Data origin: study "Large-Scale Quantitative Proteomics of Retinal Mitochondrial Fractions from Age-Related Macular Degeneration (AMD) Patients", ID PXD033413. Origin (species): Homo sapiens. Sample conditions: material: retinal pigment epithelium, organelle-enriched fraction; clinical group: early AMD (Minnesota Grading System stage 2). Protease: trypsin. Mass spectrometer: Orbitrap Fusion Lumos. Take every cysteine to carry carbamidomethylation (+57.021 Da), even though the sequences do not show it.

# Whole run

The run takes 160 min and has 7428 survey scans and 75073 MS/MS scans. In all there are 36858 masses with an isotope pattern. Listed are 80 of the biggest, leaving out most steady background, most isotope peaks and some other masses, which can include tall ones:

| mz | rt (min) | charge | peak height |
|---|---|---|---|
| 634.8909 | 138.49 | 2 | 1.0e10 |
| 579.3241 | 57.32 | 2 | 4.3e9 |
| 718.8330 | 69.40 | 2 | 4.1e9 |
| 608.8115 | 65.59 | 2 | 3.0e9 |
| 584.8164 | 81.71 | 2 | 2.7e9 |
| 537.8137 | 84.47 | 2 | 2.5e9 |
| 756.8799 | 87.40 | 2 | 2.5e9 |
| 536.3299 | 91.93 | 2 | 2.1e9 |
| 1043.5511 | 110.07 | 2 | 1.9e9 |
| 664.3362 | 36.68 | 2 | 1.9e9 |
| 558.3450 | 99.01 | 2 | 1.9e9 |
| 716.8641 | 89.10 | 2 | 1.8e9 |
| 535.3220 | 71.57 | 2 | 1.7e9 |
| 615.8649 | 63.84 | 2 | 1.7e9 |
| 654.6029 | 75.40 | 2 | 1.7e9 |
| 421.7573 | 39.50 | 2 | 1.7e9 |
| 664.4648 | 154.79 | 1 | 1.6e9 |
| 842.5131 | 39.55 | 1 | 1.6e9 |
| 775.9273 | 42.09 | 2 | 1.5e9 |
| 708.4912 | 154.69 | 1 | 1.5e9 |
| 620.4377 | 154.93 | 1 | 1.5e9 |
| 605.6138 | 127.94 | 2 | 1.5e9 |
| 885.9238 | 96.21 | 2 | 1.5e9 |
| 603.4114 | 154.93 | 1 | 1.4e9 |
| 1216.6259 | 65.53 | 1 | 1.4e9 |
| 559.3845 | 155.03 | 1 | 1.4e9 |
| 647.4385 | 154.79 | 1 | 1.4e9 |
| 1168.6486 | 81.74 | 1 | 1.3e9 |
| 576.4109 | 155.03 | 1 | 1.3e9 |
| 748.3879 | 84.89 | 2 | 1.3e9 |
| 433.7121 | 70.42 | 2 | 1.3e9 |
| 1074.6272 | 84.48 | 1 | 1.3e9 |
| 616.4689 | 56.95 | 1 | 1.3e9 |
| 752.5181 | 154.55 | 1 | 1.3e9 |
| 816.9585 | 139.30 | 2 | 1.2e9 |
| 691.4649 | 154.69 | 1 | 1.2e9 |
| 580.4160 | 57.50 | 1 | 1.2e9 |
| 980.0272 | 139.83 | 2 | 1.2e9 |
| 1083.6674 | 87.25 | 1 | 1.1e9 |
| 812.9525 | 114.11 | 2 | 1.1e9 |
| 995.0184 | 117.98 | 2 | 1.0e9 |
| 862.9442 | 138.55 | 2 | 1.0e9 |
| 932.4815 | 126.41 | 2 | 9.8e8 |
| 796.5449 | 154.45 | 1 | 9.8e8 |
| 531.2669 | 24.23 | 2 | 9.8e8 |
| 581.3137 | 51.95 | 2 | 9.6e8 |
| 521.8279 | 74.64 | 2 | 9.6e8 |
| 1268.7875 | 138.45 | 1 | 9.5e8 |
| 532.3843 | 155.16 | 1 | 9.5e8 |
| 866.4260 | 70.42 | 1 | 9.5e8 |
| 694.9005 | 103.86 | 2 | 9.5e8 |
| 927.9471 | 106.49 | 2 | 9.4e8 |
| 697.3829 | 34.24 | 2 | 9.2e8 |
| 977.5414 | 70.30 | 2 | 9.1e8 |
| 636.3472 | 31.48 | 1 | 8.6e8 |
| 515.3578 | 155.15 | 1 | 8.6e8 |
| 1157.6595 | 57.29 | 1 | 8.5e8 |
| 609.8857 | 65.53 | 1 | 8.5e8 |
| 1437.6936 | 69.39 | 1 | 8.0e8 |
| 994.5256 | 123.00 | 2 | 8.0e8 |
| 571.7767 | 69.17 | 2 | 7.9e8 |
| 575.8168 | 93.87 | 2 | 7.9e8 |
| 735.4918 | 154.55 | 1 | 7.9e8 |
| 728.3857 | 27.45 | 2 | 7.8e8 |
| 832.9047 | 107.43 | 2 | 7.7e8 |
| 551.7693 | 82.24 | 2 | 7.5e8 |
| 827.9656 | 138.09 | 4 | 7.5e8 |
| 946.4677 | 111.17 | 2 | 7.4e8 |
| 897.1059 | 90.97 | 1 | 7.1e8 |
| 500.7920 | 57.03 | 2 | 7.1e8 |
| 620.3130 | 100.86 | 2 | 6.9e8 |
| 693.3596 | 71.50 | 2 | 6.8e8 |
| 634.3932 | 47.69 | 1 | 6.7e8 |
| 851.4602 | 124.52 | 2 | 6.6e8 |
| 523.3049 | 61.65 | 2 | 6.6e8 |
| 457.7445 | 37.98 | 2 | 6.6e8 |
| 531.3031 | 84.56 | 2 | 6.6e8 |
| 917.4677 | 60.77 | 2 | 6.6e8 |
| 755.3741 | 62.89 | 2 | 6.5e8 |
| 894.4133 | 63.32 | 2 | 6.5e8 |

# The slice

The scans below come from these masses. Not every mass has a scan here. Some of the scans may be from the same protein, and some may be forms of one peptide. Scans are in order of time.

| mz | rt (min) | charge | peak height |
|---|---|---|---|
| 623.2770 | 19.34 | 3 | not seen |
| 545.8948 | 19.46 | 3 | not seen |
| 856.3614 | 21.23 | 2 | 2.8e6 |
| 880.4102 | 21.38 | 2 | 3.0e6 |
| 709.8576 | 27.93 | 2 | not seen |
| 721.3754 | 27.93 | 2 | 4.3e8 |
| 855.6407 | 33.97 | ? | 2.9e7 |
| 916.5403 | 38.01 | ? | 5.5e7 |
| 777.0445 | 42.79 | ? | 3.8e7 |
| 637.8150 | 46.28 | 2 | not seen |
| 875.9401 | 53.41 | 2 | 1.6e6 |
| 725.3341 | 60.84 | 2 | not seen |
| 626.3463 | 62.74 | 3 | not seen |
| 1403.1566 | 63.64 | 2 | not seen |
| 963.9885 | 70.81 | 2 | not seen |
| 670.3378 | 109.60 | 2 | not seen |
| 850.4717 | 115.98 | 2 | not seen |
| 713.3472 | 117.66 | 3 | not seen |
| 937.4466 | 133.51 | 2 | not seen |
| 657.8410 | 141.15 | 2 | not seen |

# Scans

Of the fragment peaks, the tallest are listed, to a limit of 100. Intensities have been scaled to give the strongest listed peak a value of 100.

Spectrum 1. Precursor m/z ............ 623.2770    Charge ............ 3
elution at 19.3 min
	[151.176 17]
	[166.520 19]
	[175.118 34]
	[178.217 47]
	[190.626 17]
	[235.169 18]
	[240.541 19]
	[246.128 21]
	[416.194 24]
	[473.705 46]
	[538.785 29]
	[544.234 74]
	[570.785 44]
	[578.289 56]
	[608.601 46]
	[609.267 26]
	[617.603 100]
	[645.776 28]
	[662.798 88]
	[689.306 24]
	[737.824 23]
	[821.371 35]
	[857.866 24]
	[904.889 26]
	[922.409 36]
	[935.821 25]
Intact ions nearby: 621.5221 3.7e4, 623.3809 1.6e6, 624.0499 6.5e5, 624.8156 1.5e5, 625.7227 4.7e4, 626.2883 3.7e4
Explained peaks: {"175.118": "y1 +R", "246.128": "y4^2+ +TNT", "578.289": "y5 +S", "821.371": "y7 +NE", "922.409": "y8 +T", "662.798": "y11^2+ +MRD", "544.234": "b4", "416.194": "b6^2+ +MR", "473.705": "b7^2+ +D", "645.776": "b10^2+ +TNE", "617.603": "precursor-17^3+"}
Rank 1: REEEMRDTNESTNTR
Match confidence: near certain, 99%
Protein: Transmembrane emp24 domain-containing protein 10 (TMED10, P49755)

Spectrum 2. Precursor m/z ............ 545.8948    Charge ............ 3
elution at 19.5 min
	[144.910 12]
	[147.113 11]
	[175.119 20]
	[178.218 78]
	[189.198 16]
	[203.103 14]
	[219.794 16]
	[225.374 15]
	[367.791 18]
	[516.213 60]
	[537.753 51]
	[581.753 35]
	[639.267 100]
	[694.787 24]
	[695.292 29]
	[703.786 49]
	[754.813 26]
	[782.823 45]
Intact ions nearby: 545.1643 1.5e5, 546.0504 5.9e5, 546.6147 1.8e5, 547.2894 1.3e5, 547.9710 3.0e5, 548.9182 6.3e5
Explained peaks: {"175.119": "y1 +R", "581.753": "y9^2+", "639.267": "y10^2+ +D", "703.786": "y11^2+ +E", "782.823": "y13^2+ +GT", "694.787": "y11-18^2+", "695.292": "y11-18^2+ isotope"}
Rank 1: AGTEDEEEEEEGRR
Match confidence: very likely, 90%
Protein: Proteasome assembly chaperone 1 (PSMG1, O95456)

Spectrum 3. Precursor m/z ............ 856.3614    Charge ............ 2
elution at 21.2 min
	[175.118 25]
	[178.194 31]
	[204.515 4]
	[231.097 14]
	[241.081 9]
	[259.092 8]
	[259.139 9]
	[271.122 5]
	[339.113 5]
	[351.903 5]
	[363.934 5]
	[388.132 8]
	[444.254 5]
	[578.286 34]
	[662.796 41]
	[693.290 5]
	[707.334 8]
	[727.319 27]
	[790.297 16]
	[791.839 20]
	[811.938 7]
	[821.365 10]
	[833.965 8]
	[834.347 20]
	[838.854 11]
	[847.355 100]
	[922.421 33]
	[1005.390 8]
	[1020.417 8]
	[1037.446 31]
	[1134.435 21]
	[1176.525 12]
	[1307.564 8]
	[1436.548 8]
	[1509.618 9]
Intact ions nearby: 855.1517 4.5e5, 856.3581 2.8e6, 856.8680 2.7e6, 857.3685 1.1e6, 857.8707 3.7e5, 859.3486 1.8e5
Compared with scan 1, the neutral mass is about 156.10 Da lighter. Shared peaks include that scan's y1, y5, y7, y8 and y11^2+. Moved by the same mass: that scan's b4 to 388.132 (b3 here).
Explained peaks: {"175.118": "y1 +R", "578.286": "y5", "707.334": "y6 +E", "821.365": "y7 +N", "922.421": "y8 +T", "1037.446": "y9 +D", "662.796": "y11^2+ +MR", "727.319": "y12^2+ +E", "791.839": "y13^2+ +E", "259.092": "b2 +EE", "388.132": "b3 +E", "790.297": "b6 +MRD", "1005.390": "b8 +TN", "1134.435": "b9 +E", "1436.548": "b12 +STN", "259.139": "y2-17", "1020.417": "y9-17", "1176.525": "y10-17", "1307.564": "y11-17", "241.081": "b2-18", "231.097": "a2", "847.355": "precursor-18^2+"}
Rank 1: EEEMRDTNESTNTR
Match confidence: near certain, 99%
Protein: Transmembrane emp24 domain-containing protein 10 (TMED10, P49755)

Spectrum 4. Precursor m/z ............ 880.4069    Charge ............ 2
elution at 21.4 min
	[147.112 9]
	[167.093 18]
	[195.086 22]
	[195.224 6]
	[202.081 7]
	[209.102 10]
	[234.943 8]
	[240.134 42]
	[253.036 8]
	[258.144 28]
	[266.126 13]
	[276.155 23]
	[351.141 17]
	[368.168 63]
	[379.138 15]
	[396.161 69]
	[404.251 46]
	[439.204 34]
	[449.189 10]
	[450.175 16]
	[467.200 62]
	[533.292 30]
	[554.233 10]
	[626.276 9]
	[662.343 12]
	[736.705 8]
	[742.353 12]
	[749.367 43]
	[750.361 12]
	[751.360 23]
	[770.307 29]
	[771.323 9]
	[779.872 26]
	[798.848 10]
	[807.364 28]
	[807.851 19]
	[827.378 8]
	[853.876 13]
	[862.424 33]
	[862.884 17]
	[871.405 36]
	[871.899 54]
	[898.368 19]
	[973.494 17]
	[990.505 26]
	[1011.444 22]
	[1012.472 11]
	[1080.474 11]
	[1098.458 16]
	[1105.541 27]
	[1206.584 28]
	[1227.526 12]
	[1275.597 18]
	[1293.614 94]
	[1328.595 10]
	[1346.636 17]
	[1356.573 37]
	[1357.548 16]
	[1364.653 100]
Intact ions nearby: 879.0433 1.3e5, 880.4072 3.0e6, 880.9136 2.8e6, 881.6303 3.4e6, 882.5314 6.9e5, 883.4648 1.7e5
Explained peaks: {"147.112": "y1 +K", "276.155": "y2 +E", "404.251": "y3 +K", "533.292": "y4 +E", "662.343": "y5 +E", "749.367": "y6 +S", "990.505": "y8 +QL", "1105.541": "y9 +D", "1206.584": "y10 +T", "1293.614": "y11 +S", "1364.653": "y12 +A", "751.360": "y13^2+ +H", "779.872": "y14^2+ +G", "202.081": "b2 +SN", "396.161": "b4 +GH", "467.200": "b5 +A", "554.233": "b6 +S", "770.307": "b8 +TD", "898.368": "b9 +Q", "1011.444": "b10 +L", "1227.526": "b12 +SE", "1356.573": "b13 +E", "807.364": "b15^2+ +KE", "258.144": "y2-18", "973.494": "y8-17", "1275.597": "y11-18", "1346.636": "y12-18", "742.353": "y13-18^2+", "379.138": "b4-17", "449.189": "b5-18", "450.175": "b5-17", "1080.474": "b11-18", "798.848": "b15-17^2+", "368.168": "a4", "439.204": "a5", "871.405": "precursor-18^2+", "871.899": "precursor-17^2+", "167.093": "internal GH-28", "195.086": "internal GH", "209.102": "internal HA", "266.126": "internal GHA"}
Rank 1: SNGHASTDQLSEEKEK
Match confidence: near certain, 99%
Protein: Ras-related protein Rab-27A (RAB27A, P51159)

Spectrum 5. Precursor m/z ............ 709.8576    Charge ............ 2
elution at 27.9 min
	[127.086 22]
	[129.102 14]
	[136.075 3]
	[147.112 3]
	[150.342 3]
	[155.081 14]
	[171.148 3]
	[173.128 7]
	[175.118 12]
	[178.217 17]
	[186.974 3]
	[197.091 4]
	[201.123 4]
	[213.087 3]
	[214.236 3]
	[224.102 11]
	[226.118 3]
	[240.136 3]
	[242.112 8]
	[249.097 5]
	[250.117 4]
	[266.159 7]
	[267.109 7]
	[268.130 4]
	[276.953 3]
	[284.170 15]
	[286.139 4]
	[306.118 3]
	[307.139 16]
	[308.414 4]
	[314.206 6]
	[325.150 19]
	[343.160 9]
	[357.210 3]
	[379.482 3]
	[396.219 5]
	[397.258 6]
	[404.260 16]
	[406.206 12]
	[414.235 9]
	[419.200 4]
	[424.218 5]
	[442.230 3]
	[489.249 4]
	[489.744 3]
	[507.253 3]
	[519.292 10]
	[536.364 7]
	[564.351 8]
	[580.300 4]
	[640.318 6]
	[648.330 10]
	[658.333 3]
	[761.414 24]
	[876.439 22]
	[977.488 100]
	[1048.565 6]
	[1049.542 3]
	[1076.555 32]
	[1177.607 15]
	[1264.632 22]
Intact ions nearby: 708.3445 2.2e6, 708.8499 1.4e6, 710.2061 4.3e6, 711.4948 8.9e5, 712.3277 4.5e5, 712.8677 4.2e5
Explained peaks: {"175.118": "y1 +R", "404.260": "y3 +TK", "519.292": "y4 +D", "648.330": "y5 +E", "761.414": "y6 +L", "876.439": "y7 +D", "977.488": "y8 +T", "489.249": "y8^2+", "1076.555": "y9 +V", "1177.607": "y10 +T", "1264.632": "y11 +S", "155.081": "b2 +GP", "242.112": "b3 +S", "343.160": "b4 +T", "442.230": "b5 +V", "580.300": "y10-18^2+", "224.102": "b3-18", "325.150": "b4-18", "424.218": "b5-18", "127.086": "a2", "414.235": "a5", "173.128": "internal TV-28", "201.123": "internal TV", "268.130": "internal PST-18", "286.139": "internal PST"}
Rank 1: GPSTVTDLEDTKR
Match confidence: near certain, 99%
Protein: AP-2 complex subunit alpha-2 (AP2A2, O94973)

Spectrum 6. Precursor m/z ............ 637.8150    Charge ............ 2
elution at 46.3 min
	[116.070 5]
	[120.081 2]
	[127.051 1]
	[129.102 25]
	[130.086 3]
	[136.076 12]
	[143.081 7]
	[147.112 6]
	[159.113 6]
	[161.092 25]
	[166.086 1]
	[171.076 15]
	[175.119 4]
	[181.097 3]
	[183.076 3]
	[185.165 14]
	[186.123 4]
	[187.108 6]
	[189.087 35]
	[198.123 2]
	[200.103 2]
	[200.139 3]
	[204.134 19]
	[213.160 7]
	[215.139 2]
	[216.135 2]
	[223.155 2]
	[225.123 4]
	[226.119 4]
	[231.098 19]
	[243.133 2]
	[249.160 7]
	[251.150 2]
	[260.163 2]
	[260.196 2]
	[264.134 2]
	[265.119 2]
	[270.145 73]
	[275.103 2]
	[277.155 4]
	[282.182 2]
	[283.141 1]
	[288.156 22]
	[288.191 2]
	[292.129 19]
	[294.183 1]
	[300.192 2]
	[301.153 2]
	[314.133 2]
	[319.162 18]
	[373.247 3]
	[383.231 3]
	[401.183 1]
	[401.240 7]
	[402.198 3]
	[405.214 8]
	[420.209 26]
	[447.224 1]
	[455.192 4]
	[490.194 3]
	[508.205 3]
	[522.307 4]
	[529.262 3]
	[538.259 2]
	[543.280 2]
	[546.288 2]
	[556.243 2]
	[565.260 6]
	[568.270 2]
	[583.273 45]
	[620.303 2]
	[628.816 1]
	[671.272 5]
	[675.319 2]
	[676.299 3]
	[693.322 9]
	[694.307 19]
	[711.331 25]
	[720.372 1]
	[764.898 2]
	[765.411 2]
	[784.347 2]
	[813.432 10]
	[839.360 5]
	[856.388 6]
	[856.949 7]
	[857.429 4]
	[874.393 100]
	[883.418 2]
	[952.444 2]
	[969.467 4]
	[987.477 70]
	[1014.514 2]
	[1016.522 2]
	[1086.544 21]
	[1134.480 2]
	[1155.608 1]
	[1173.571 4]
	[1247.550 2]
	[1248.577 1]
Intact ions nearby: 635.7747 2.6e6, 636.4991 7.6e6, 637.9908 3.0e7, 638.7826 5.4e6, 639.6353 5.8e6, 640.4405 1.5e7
Explained peaks: {"147.112": "y1 +K", "204.134": "y2 +G", "319.162": "y3 +D", "420.209": "y4 +T", "583.273": "y5 +Y", "711.331": "y6 +Q", "874.393": "y7 +Y", "987.477": "y8 +L", "1086.544": "y9 +V", "1173.571": "y10 +S", "189.087": "b2 +TS", "288.156": "b3 +V", "401.240": "b4 +L", "129.102": "y1-18", "130.086": "y1-17", "186.123": "y2-18", "187.108": "y2-17", "301.153": "y3-18", "402.198": "y4-18", "565.260": "y5-18", "693.322": "y6-18", "694.307": "y6-17", "856.388": "y7-18", "969.467": "y8-18", "171.076": "b2-18", "270.145": "b3-18", "383.231": "b4-18", "546.288": "b5-18", "161.092": "a2", "260.163": "a3", "373.247": "a4", "628.816": "precursor-18^2+", "185.165": "internal VL-28", "213.160": "internal VL", "249.160": "internal LY-28", "264.134": "internal YQ-28", "265.119": "internal YT", "277.155": "internal LY", "282.182": "internal SVL-18", "292.129": "internal YQ", "300.192": "internal SVL", "405.214": "internal LYQ", "455.192": "internal YQY", "508.205": "internal QYTD", "556.243": "internal YQYT", "136.076": "immonium Y"}
Rank 1: TSVLYQYTDGK
Match confidence: near certain, 99%
Protein: Ras-related protein Rab-27A (RAB27A, P51159)

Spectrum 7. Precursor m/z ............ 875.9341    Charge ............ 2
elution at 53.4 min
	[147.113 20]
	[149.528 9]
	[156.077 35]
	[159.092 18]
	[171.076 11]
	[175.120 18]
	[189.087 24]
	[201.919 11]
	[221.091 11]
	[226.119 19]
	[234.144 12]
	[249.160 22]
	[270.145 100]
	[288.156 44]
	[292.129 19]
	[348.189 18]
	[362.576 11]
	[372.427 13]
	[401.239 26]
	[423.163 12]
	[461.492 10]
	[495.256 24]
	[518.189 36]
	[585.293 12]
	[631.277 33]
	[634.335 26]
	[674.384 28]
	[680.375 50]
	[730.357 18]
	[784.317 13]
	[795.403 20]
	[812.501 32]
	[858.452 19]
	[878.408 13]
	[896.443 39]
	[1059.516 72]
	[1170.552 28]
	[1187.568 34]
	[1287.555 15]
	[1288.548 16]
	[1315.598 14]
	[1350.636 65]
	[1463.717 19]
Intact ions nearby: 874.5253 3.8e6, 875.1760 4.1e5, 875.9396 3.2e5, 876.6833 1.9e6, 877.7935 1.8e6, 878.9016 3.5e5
Compared with scan 6, the neutral mass is about 476.24 Da heavier. Shared peaks include scan 6's b2, b3, b4 and y1. Moved by the same mass: scan 6's y2 to 680.375 (y6 here), y3 to 795.403 (y7 here), y4 to 896.443 (y8 here), y5 to 1059.516 (y9 here), y6 to 1187.568 (y10 here).
Explained peaks: {"147.113": "y1 +K", "234.144": "y2 +S", "348.189": "y3 +N", "495.256": "y4 +F", "680.375": "y6 +GK", "795.403": "y7 +D", "896.443": "y8 +T", "1059.516": "y9 +Y", "1187.568": "y10 +Q", "1350.636": "y11 +Y", "1463.717": "y12 +L", "189.087": "b2 +TS", "288.156": "b3 +V", "401.239": "b4 +L", "1170.552": "y10-17", "171.076": "b2-18", "270.145": "b3-18", "292.129": "internal YQ"}
Rank 1: TSVLYQYTDGKFNSK
Match confidence: near certain, 99%
Protein: Ras-related protein Rab-27A (RAB27A, P51159)

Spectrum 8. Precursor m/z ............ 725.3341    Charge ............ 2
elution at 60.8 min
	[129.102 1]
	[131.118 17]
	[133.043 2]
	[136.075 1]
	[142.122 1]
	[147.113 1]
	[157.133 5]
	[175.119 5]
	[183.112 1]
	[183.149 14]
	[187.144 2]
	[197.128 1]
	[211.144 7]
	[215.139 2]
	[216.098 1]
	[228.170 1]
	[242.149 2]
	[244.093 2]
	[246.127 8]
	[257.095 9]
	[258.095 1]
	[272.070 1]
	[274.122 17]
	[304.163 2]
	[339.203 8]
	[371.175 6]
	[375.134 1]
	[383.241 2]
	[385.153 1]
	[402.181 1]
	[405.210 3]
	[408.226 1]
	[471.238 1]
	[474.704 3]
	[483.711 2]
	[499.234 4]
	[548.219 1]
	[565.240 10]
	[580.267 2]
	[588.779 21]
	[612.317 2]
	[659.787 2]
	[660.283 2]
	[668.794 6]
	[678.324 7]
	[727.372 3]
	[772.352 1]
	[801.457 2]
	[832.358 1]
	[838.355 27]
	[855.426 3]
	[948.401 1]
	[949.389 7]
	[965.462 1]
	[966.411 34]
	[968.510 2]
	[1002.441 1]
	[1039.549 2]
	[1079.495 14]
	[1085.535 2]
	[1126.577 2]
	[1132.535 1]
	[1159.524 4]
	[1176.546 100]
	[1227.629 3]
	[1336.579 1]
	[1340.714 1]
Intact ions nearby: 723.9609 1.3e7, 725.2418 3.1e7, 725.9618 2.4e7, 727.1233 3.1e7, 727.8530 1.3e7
Explained peaks: {"175.119": "y1 +R", "304.163": "y2 +E", "405.210": "y3 +T", "565.240": "y4 +C", "678.324": "y5 +I", "838.355": "y6 +C", "966.411": "y7 +Q", "483.711": "y7^2+", "1079.495": "y8 +L", "1176.546": "y9 +P", "588.779": "y9^2+", "1336.579": "y10 +C", "668.794": "y10^2+", "274.122": "b2 +IC", "371.175": "b3 +P", "612.317": "b5 +LQ", "772.352": "b6 +C", "948.401": "y7-18", "949.389": "y7-17", "474.704": "y7-18^2+", "1159.524": "y9-17", "580.267": "y9-17^2+", "659.787": "y10-18^2+", "660.283": "y10-17^2+", "246.127": "a2", "183.149": "internal PL-28", "211.144": "internal PL", "242.149": "internal LQ", "339.203": "internal PLQ", "402.181": "internal LQC", "499.234": "internal CPLQ", "133.043": "immonium C(cam)"}
Rank 1: ICPLQCICTER
Match confidence: near certain, 99%
Protein: Oligodendrocyte-myelin glycoprotein (OMG, P23515)

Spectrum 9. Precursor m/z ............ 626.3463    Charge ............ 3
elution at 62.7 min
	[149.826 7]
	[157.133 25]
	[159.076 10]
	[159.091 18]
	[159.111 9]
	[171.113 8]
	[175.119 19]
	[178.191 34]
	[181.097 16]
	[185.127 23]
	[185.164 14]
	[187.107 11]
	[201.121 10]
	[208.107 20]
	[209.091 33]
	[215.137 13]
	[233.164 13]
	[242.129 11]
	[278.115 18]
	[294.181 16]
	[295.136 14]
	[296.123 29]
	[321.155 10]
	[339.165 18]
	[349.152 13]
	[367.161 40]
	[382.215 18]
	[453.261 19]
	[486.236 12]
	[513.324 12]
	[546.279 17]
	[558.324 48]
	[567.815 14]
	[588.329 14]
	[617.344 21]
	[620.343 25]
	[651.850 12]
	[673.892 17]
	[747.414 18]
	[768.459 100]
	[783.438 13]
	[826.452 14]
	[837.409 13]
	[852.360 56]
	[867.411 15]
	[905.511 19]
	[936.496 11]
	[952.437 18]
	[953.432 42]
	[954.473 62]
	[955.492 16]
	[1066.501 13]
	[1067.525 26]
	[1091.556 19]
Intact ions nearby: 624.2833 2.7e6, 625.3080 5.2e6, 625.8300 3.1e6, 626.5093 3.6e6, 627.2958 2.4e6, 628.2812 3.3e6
Explained peaks: {"558.324": "y5", "768.459": "y7 +PL", "905.511": "y8 +H", "453.261": "y8^2+", "567.815": "y10^2+ +TQ", "617.344": "y11^2+ +V", "673.892": "y12^2+ +I", "747.414": "y13^2+ +F", "826.452": "y15^2+ +SA", "208.107": "b2-18", "209.091": "b2-17", "295.136": "b3-18", "296.123": "b3-17", "367.161": "b4-17", "955.492": "b9-17", "1091.556": "b10-18", "546.279": "b10-18^2+", "651.850": "b12-17^2+", "620.343": "precursor-18^3+", "159.076": "internal SA", "201.121": "internal VT"}
Rank 1: QPSAFIVTQHPLPNTVK
Match confidence: near certain, 99%
Protein: Receptor-type tyrosine-protein phosphatase mu (PTPRM, P28827)

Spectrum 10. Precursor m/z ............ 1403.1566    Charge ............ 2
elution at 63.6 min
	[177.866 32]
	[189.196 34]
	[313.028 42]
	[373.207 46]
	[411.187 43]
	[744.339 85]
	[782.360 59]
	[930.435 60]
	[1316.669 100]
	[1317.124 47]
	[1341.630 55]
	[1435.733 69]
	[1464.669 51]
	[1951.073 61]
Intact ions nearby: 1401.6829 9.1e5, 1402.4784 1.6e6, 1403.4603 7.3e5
Explained peaks: {"373.207": "y3 +PEK", "744.339": "y6 +PCN", "1341.630": "y11", "411.187": "b3 +CLH", "782.360": "b7", "1464.669": "b14"}
Rank 1: CLHSVGQPLTGQGEPVSQWPCNPEK
Match confidence: toss-up, 60%
Protein: Phosphoenolpyruvate carboxykinase [GTP], mitochondrial (PCK2, Q16822), if the peptide is right

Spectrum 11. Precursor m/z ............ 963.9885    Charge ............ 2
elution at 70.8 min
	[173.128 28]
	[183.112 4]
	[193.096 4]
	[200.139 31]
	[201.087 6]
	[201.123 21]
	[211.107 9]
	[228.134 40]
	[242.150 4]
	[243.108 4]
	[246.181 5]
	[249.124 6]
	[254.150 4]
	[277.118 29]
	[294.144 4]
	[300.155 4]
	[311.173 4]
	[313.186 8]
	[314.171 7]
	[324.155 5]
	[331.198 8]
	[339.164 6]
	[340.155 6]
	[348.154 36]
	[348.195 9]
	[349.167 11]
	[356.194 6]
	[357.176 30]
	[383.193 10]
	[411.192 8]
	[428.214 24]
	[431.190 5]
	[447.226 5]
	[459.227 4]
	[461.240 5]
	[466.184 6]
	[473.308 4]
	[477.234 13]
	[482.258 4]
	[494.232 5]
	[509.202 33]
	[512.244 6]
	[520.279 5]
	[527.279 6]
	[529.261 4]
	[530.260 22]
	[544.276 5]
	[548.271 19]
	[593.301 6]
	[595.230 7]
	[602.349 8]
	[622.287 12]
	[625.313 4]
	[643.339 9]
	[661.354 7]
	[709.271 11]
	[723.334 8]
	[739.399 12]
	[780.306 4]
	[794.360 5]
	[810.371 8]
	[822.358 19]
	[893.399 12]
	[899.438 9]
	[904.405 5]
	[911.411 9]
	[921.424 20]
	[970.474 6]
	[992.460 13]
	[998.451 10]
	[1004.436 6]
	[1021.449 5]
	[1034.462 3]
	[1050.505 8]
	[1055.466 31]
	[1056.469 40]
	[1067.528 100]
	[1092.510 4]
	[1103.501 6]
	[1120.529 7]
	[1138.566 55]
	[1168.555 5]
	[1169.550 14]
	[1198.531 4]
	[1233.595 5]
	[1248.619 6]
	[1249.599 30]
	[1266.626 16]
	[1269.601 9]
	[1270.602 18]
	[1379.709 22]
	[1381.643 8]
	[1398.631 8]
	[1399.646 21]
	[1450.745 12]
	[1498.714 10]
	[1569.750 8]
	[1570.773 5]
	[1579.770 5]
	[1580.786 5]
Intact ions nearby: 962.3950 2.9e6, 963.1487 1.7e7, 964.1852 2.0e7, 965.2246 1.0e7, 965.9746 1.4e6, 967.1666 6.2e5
Explained peaks: {"246.181": "y2 +VK", "473.308": "y4 +NL", "602.349": "y5 +E", "899.438": "y7 +CH", "970.474": "y8 +A", "1067.528": "y9 +P", "1138.566": "y10 +A", "1266.626": "y11 +Q", "1379.709": "y12 +L", "1450.745": "y13 +A", "201.123": "b2 +TV", "348.195": "b3 +F", "477.234": "b4 +E", "548.271": "b5 +A", "661.354": "b6 +L", "1050.505": "y9-17", "1248.619": "y11-18", "1249.599": "y11-17", "183.112": "b2-18", "459.227": "b4-18", "530.260": "b5-18", "643.339": "b6-18", "173.128": "a2", "520.279": "a5", "313.186": "internal ALQ", "314.171": "internal EAL", "348.154": "internal FEA", "447.226": "internal VFEA", "461.240": "internal FEAL", "466.184": "internal PACH", "494.232": "internal HENL", "595.230": "internal PACHE", "709.271": "internal PACHEN"}
Rank 1: TVFEALQAPACHENLVK
Match confidence: near certain, 99%
Protein: AP-2 complex subunit alpha-2 (AP2A2, O94973)
Probable second peptide in the scan: NLEAVETLGSTSTICSDK/2 at m/z 962.96, with b2 228.134, b3 357.176, b4 428.214, y4 509.202, b5 527.279, y5 622.287, y6 723.334, y8 911.411, y10 1055.466, y11 1168.555, y12 1269.601, y13 1398.631

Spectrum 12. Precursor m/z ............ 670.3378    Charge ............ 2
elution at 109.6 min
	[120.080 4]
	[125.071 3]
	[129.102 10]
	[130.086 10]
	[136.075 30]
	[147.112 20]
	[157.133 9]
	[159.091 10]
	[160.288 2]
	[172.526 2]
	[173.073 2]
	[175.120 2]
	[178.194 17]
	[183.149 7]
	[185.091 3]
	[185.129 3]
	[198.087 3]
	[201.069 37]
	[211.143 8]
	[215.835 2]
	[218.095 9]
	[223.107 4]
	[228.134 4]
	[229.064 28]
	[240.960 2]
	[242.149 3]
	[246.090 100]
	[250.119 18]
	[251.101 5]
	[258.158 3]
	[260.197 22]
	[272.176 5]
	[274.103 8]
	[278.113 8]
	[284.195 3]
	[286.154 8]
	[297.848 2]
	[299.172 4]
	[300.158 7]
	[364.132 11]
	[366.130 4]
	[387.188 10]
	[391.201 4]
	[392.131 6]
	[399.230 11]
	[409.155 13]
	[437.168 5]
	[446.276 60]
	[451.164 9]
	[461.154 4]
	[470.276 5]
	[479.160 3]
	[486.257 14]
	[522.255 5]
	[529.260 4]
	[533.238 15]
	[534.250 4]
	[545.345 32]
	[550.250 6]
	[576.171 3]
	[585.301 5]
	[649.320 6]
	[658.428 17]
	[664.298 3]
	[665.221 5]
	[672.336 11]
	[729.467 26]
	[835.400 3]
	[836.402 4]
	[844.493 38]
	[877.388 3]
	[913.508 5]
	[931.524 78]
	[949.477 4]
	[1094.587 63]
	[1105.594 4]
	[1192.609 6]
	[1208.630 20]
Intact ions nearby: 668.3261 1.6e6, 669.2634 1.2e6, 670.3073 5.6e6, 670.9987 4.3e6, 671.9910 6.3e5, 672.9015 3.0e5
Explained peaks: {"147.112": "y1 +K", "260.197": "y2 +L", "446.276": "y3 +W", "545.345": "y4 +V", "658.428": "y5 +I", "729.467": "y6 +A", "844.493": "y7 +D", "931.524": "y8 +S", "1094.587": "y9 +Y", "1208.630": "y10 +N", "246.090": "b2 +MN", "409.155": "b3 +Y", "129.102": "y1-18", "130.086": "y1-17", "913.508": "y8-18", "229.064": "b2-17", "392.131": "b3-17", "479.160": "b4-17", "665.221": "b6-17", "218.095": "a2", "157.133": "internal AI-28", "185.129": "internal AI", "223.107": "internal YS-28", "250.119": "internal NY-28", "251.101": "internal YS", "258.158": "internal VW-28", "274.103": "internal SDA", "278.113": "internal NY", "284.195": "internal AIV", "286.154": "internal VW", "366.130": "internal YSD", "387.188": "internal SDAI", "437.168": "internal YSDA", "470.276": "internal AIVW", "136.075": "immonium Y", "159.091": "immonium W"}
Rank 1: MNYSDAIVWLK
Match confidence: near certain, 99%
Protein: Asparagine--tRNA ligase, cytoplasmic (NARS1, O43776)

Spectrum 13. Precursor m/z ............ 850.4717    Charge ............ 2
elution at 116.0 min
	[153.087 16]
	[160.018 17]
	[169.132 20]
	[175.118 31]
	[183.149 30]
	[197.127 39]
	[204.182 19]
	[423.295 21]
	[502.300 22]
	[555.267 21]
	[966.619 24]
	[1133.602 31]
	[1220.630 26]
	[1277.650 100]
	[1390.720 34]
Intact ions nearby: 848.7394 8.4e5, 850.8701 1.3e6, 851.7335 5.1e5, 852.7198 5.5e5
Explained peaks: {"175.118": "y1 +R", "502.300": "y4 +VLD", "1133.602": "y10", "1220.630": "y11 +S", "1277.650": "y12 +G", "1390.720": "y13 +L", "197.127": "b2 +VP", "423.295": "b4 +LL", "169.132": "a2"}
Rank 1: VPLLGSSTACIVVLDR
Match confidence: very likely, 90%
Protein: Protein phosphatase PTC7 homolog (PPTC7, Q8NI37)

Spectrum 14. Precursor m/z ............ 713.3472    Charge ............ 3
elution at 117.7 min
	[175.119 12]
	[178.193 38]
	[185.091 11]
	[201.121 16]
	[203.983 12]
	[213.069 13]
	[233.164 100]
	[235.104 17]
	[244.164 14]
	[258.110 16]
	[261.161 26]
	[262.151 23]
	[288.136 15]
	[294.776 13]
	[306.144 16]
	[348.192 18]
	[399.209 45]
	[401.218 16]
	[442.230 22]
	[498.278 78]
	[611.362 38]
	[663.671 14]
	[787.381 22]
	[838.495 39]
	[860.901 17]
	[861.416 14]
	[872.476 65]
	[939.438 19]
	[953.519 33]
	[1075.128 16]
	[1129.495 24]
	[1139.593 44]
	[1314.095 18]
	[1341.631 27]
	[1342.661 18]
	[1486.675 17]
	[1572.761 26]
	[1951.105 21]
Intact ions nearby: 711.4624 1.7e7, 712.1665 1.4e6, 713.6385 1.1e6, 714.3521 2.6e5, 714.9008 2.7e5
Explained peaks: {"175.119": "y1 +R", "262.151": "y2 +S", "399.209": "y3 +H", "498.278": "y4 +V", "611.362": "y5 +I", "838.495": "y7 +NL", "953.519": "y8 +D", "1139.593": "y9 +W", "1572.761": "y14", "939.438": "y17^2+ +SAF", "261.161": "b2 +LF", "348.192": "b3 +S", "401.218": "b4-18", "233.164": "a2", "288.136": "internal FSA-18", "306.144": "internal FSA"}
Rank 1: LFSAFSGSSDWDNLIVHSR
Match confidence: near certain, 99%
Protein: Afadin- and alpha-actinin-binding protein (SSX2IP, Q9Y2D8)

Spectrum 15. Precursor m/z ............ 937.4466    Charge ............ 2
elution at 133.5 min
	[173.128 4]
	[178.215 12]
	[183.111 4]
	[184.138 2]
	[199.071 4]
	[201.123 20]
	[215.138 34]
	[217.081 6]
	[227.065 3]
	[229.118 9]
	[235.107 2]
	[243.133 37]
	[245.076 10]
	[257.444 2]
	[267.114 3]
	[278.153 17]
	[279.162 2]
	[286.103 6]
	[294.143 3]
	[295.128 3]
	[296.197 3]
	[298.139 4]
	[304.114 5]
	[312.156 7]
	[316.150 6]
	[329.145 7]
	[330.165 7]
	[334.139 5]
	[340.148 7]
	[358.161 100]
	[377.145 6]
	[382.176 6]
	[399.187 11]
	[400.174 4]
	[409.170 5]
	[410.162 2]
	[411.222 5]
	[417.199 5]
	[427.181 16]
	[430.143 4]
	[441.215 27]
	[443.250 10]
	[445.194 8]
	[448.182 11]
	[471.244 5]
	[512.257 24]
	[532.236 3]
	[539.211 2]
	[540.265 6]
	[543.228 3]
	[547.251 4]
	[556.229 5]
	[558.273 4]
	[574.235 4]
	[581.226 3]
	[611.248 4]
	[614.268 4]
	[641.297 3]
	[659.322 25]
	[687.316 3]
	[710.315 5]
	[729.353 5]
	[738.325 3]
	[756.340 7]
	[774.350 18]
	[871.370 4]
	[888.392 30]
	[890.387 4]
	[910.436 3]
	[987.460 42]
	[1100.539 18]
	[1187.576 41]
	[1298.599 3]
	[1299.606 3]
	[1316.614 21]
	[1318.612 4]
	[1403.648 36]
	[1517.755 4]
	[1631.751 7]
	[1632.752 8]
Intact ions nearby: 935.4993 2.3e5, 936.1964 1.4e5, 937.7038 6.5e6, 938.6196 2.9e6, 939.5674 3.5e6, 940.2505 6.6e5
Explained peaks: {"278.153": "y2 +MK", "441.215": "y3 +Y", "512.257": "y4 +A", "659.322": "y5 +F", "888.392": "y7 +ND", "987.460": "y8 +V", "1187.576": "y10 +SI", "1316.614": "y11 +E", "1403.648": "y12 +S", "1631.751": "y14 +DL", "243.133": "b2 +LE", "358.161": "b3 +D", "471.244": "b4 +L", "558.273": "b5 +S", "687.316": "b6 +E", "774.350": "b7 +S", "1100.539": "b10 +IVN", "871.370": "y7-17", "1298.599": "y11-18", "340.148": "b3-18", "540.265": "b5-18", "756.340": "b7-18", "215.138": "a2", "330.165": "a3", "443.250": "a4", "173.128": "internal LS-28", "183.111": "internal LS-18", "199.071": "internal SE-18", "201.123": "internal LS", "217.081": "internal SE", "227.065": "internal ED-18", "229.118": "internal DL", "235.107": "internal AY", "245.076": "internal ED", "286.103": "internal SES-18", "298.139": "internal DLS-18", "304.114": "internal SES", "316.150": "internal DLS", "329.145": "internal VND", "334.139": "internal DFA", "377.145": "internal NDF", "382.176": "internal FAY", "417.199": "internal LSES", "445.194": "internal EDLS", "448.182": "internal NDFA", "1299.606": "y11-18 isotope", "1632.752": "y14 isotope"}
Rank 1: LEDLSESIVNDFAYMK
Match confidence: near certain, 99%
Protein: Transmembrane emp24 domain-containing protein 10 (TMED10, P49755)

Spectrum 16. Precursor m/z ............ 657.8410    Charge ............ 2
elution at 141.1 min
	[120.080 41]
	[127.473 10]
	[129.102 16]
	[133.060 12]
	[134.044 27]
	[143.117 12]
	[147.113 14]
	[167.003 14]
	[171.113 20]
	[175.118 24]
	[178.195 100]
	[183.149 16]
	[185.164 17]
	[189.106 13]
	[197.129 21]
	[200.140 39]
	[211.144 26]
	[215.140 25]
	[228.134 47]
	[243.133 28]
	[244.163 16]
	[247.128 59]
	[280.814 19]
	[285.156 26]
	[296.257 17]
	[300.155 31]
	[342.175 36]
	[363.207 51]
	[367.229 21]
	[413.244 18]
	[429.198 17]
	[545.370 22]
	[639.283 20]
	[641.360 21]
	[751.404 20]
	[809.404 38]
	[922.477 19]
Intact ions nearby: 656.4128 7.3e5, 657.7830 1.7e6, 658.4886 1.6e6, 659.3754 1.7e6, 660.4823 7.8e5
Explained peaks: none made
Rank 1: no reliable match

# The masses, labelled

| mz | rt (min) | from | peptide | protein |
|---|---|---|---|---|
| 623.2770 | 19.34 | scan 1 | REEEMRDTNESTNTR | TMED10 |
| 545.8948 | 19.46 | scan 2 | AGTEDEEEEEEGRR | PSMG1 |
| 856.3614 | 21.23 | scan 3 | EEEMRDTNESTNTR | TMED10 |
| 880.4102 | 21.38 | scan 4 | SNGHASTDQLSEEKEK | RAB27A |
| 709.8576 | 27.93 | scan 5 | GPSTVTDLEDTKR | AP2A2 |
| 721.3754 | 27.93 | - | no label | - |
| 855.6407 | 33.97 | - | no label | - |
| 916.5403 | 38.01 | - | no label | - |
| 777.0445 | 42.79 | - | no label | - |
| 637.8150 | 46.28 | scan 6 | TSVLYQYTDGK | RAB27A |
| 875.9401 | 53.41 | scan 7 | TSVLYQYTDGKFNSK | RAB27A |
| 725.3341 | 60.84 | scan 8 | ICPLQCICTER | OMG |
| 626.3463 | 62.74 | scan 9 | QPSAFIVTQHPLPNTVK | PTPRM |
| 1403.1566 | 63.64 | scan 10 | CLHSVGQPLTGQGEPVSQWPCNPEK (uncertain) | PCK2, if the peptide is right |
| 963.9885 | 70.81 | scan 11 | TVFEALQAPACHENLVK | AP2A2 |
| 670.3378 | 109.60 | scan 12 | MNYSDAIVWLK | NARS1 |
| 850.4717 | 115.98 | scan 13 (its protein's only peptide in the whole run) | VPLLGSSTACIVVLDR | PPTC7 (rests on one peptide) |
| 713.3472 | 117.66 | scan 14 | LFSAFSGSSDWDNLIVHSR | SSX2IP |
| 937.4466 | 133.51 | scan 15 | LEDLSESIVNDFAYMK | TMED10 |
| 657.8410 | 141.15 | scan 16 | no label | - |

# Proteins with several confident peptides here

- Scans 1, 3 and 15: 3 peptides of Transmembrane emp24 domain-containing protein 10 (TMED10, P49755). These scans cover residues 154-169 and 171-185 of its 219 residues.
- Scans 4, 6 and 7: 3 peptides of Ras-related protein Rab-27A (RAB27A, P51159). These scans cover residues 23-37 and 201-216 of its 221 residues.
- Scans 5 and 11: 2 peptides of AP-2 complex subunit alpha-2 (AP2A2, O94973). These scans cover residues 481-497 and 620-632 of its 939 residues.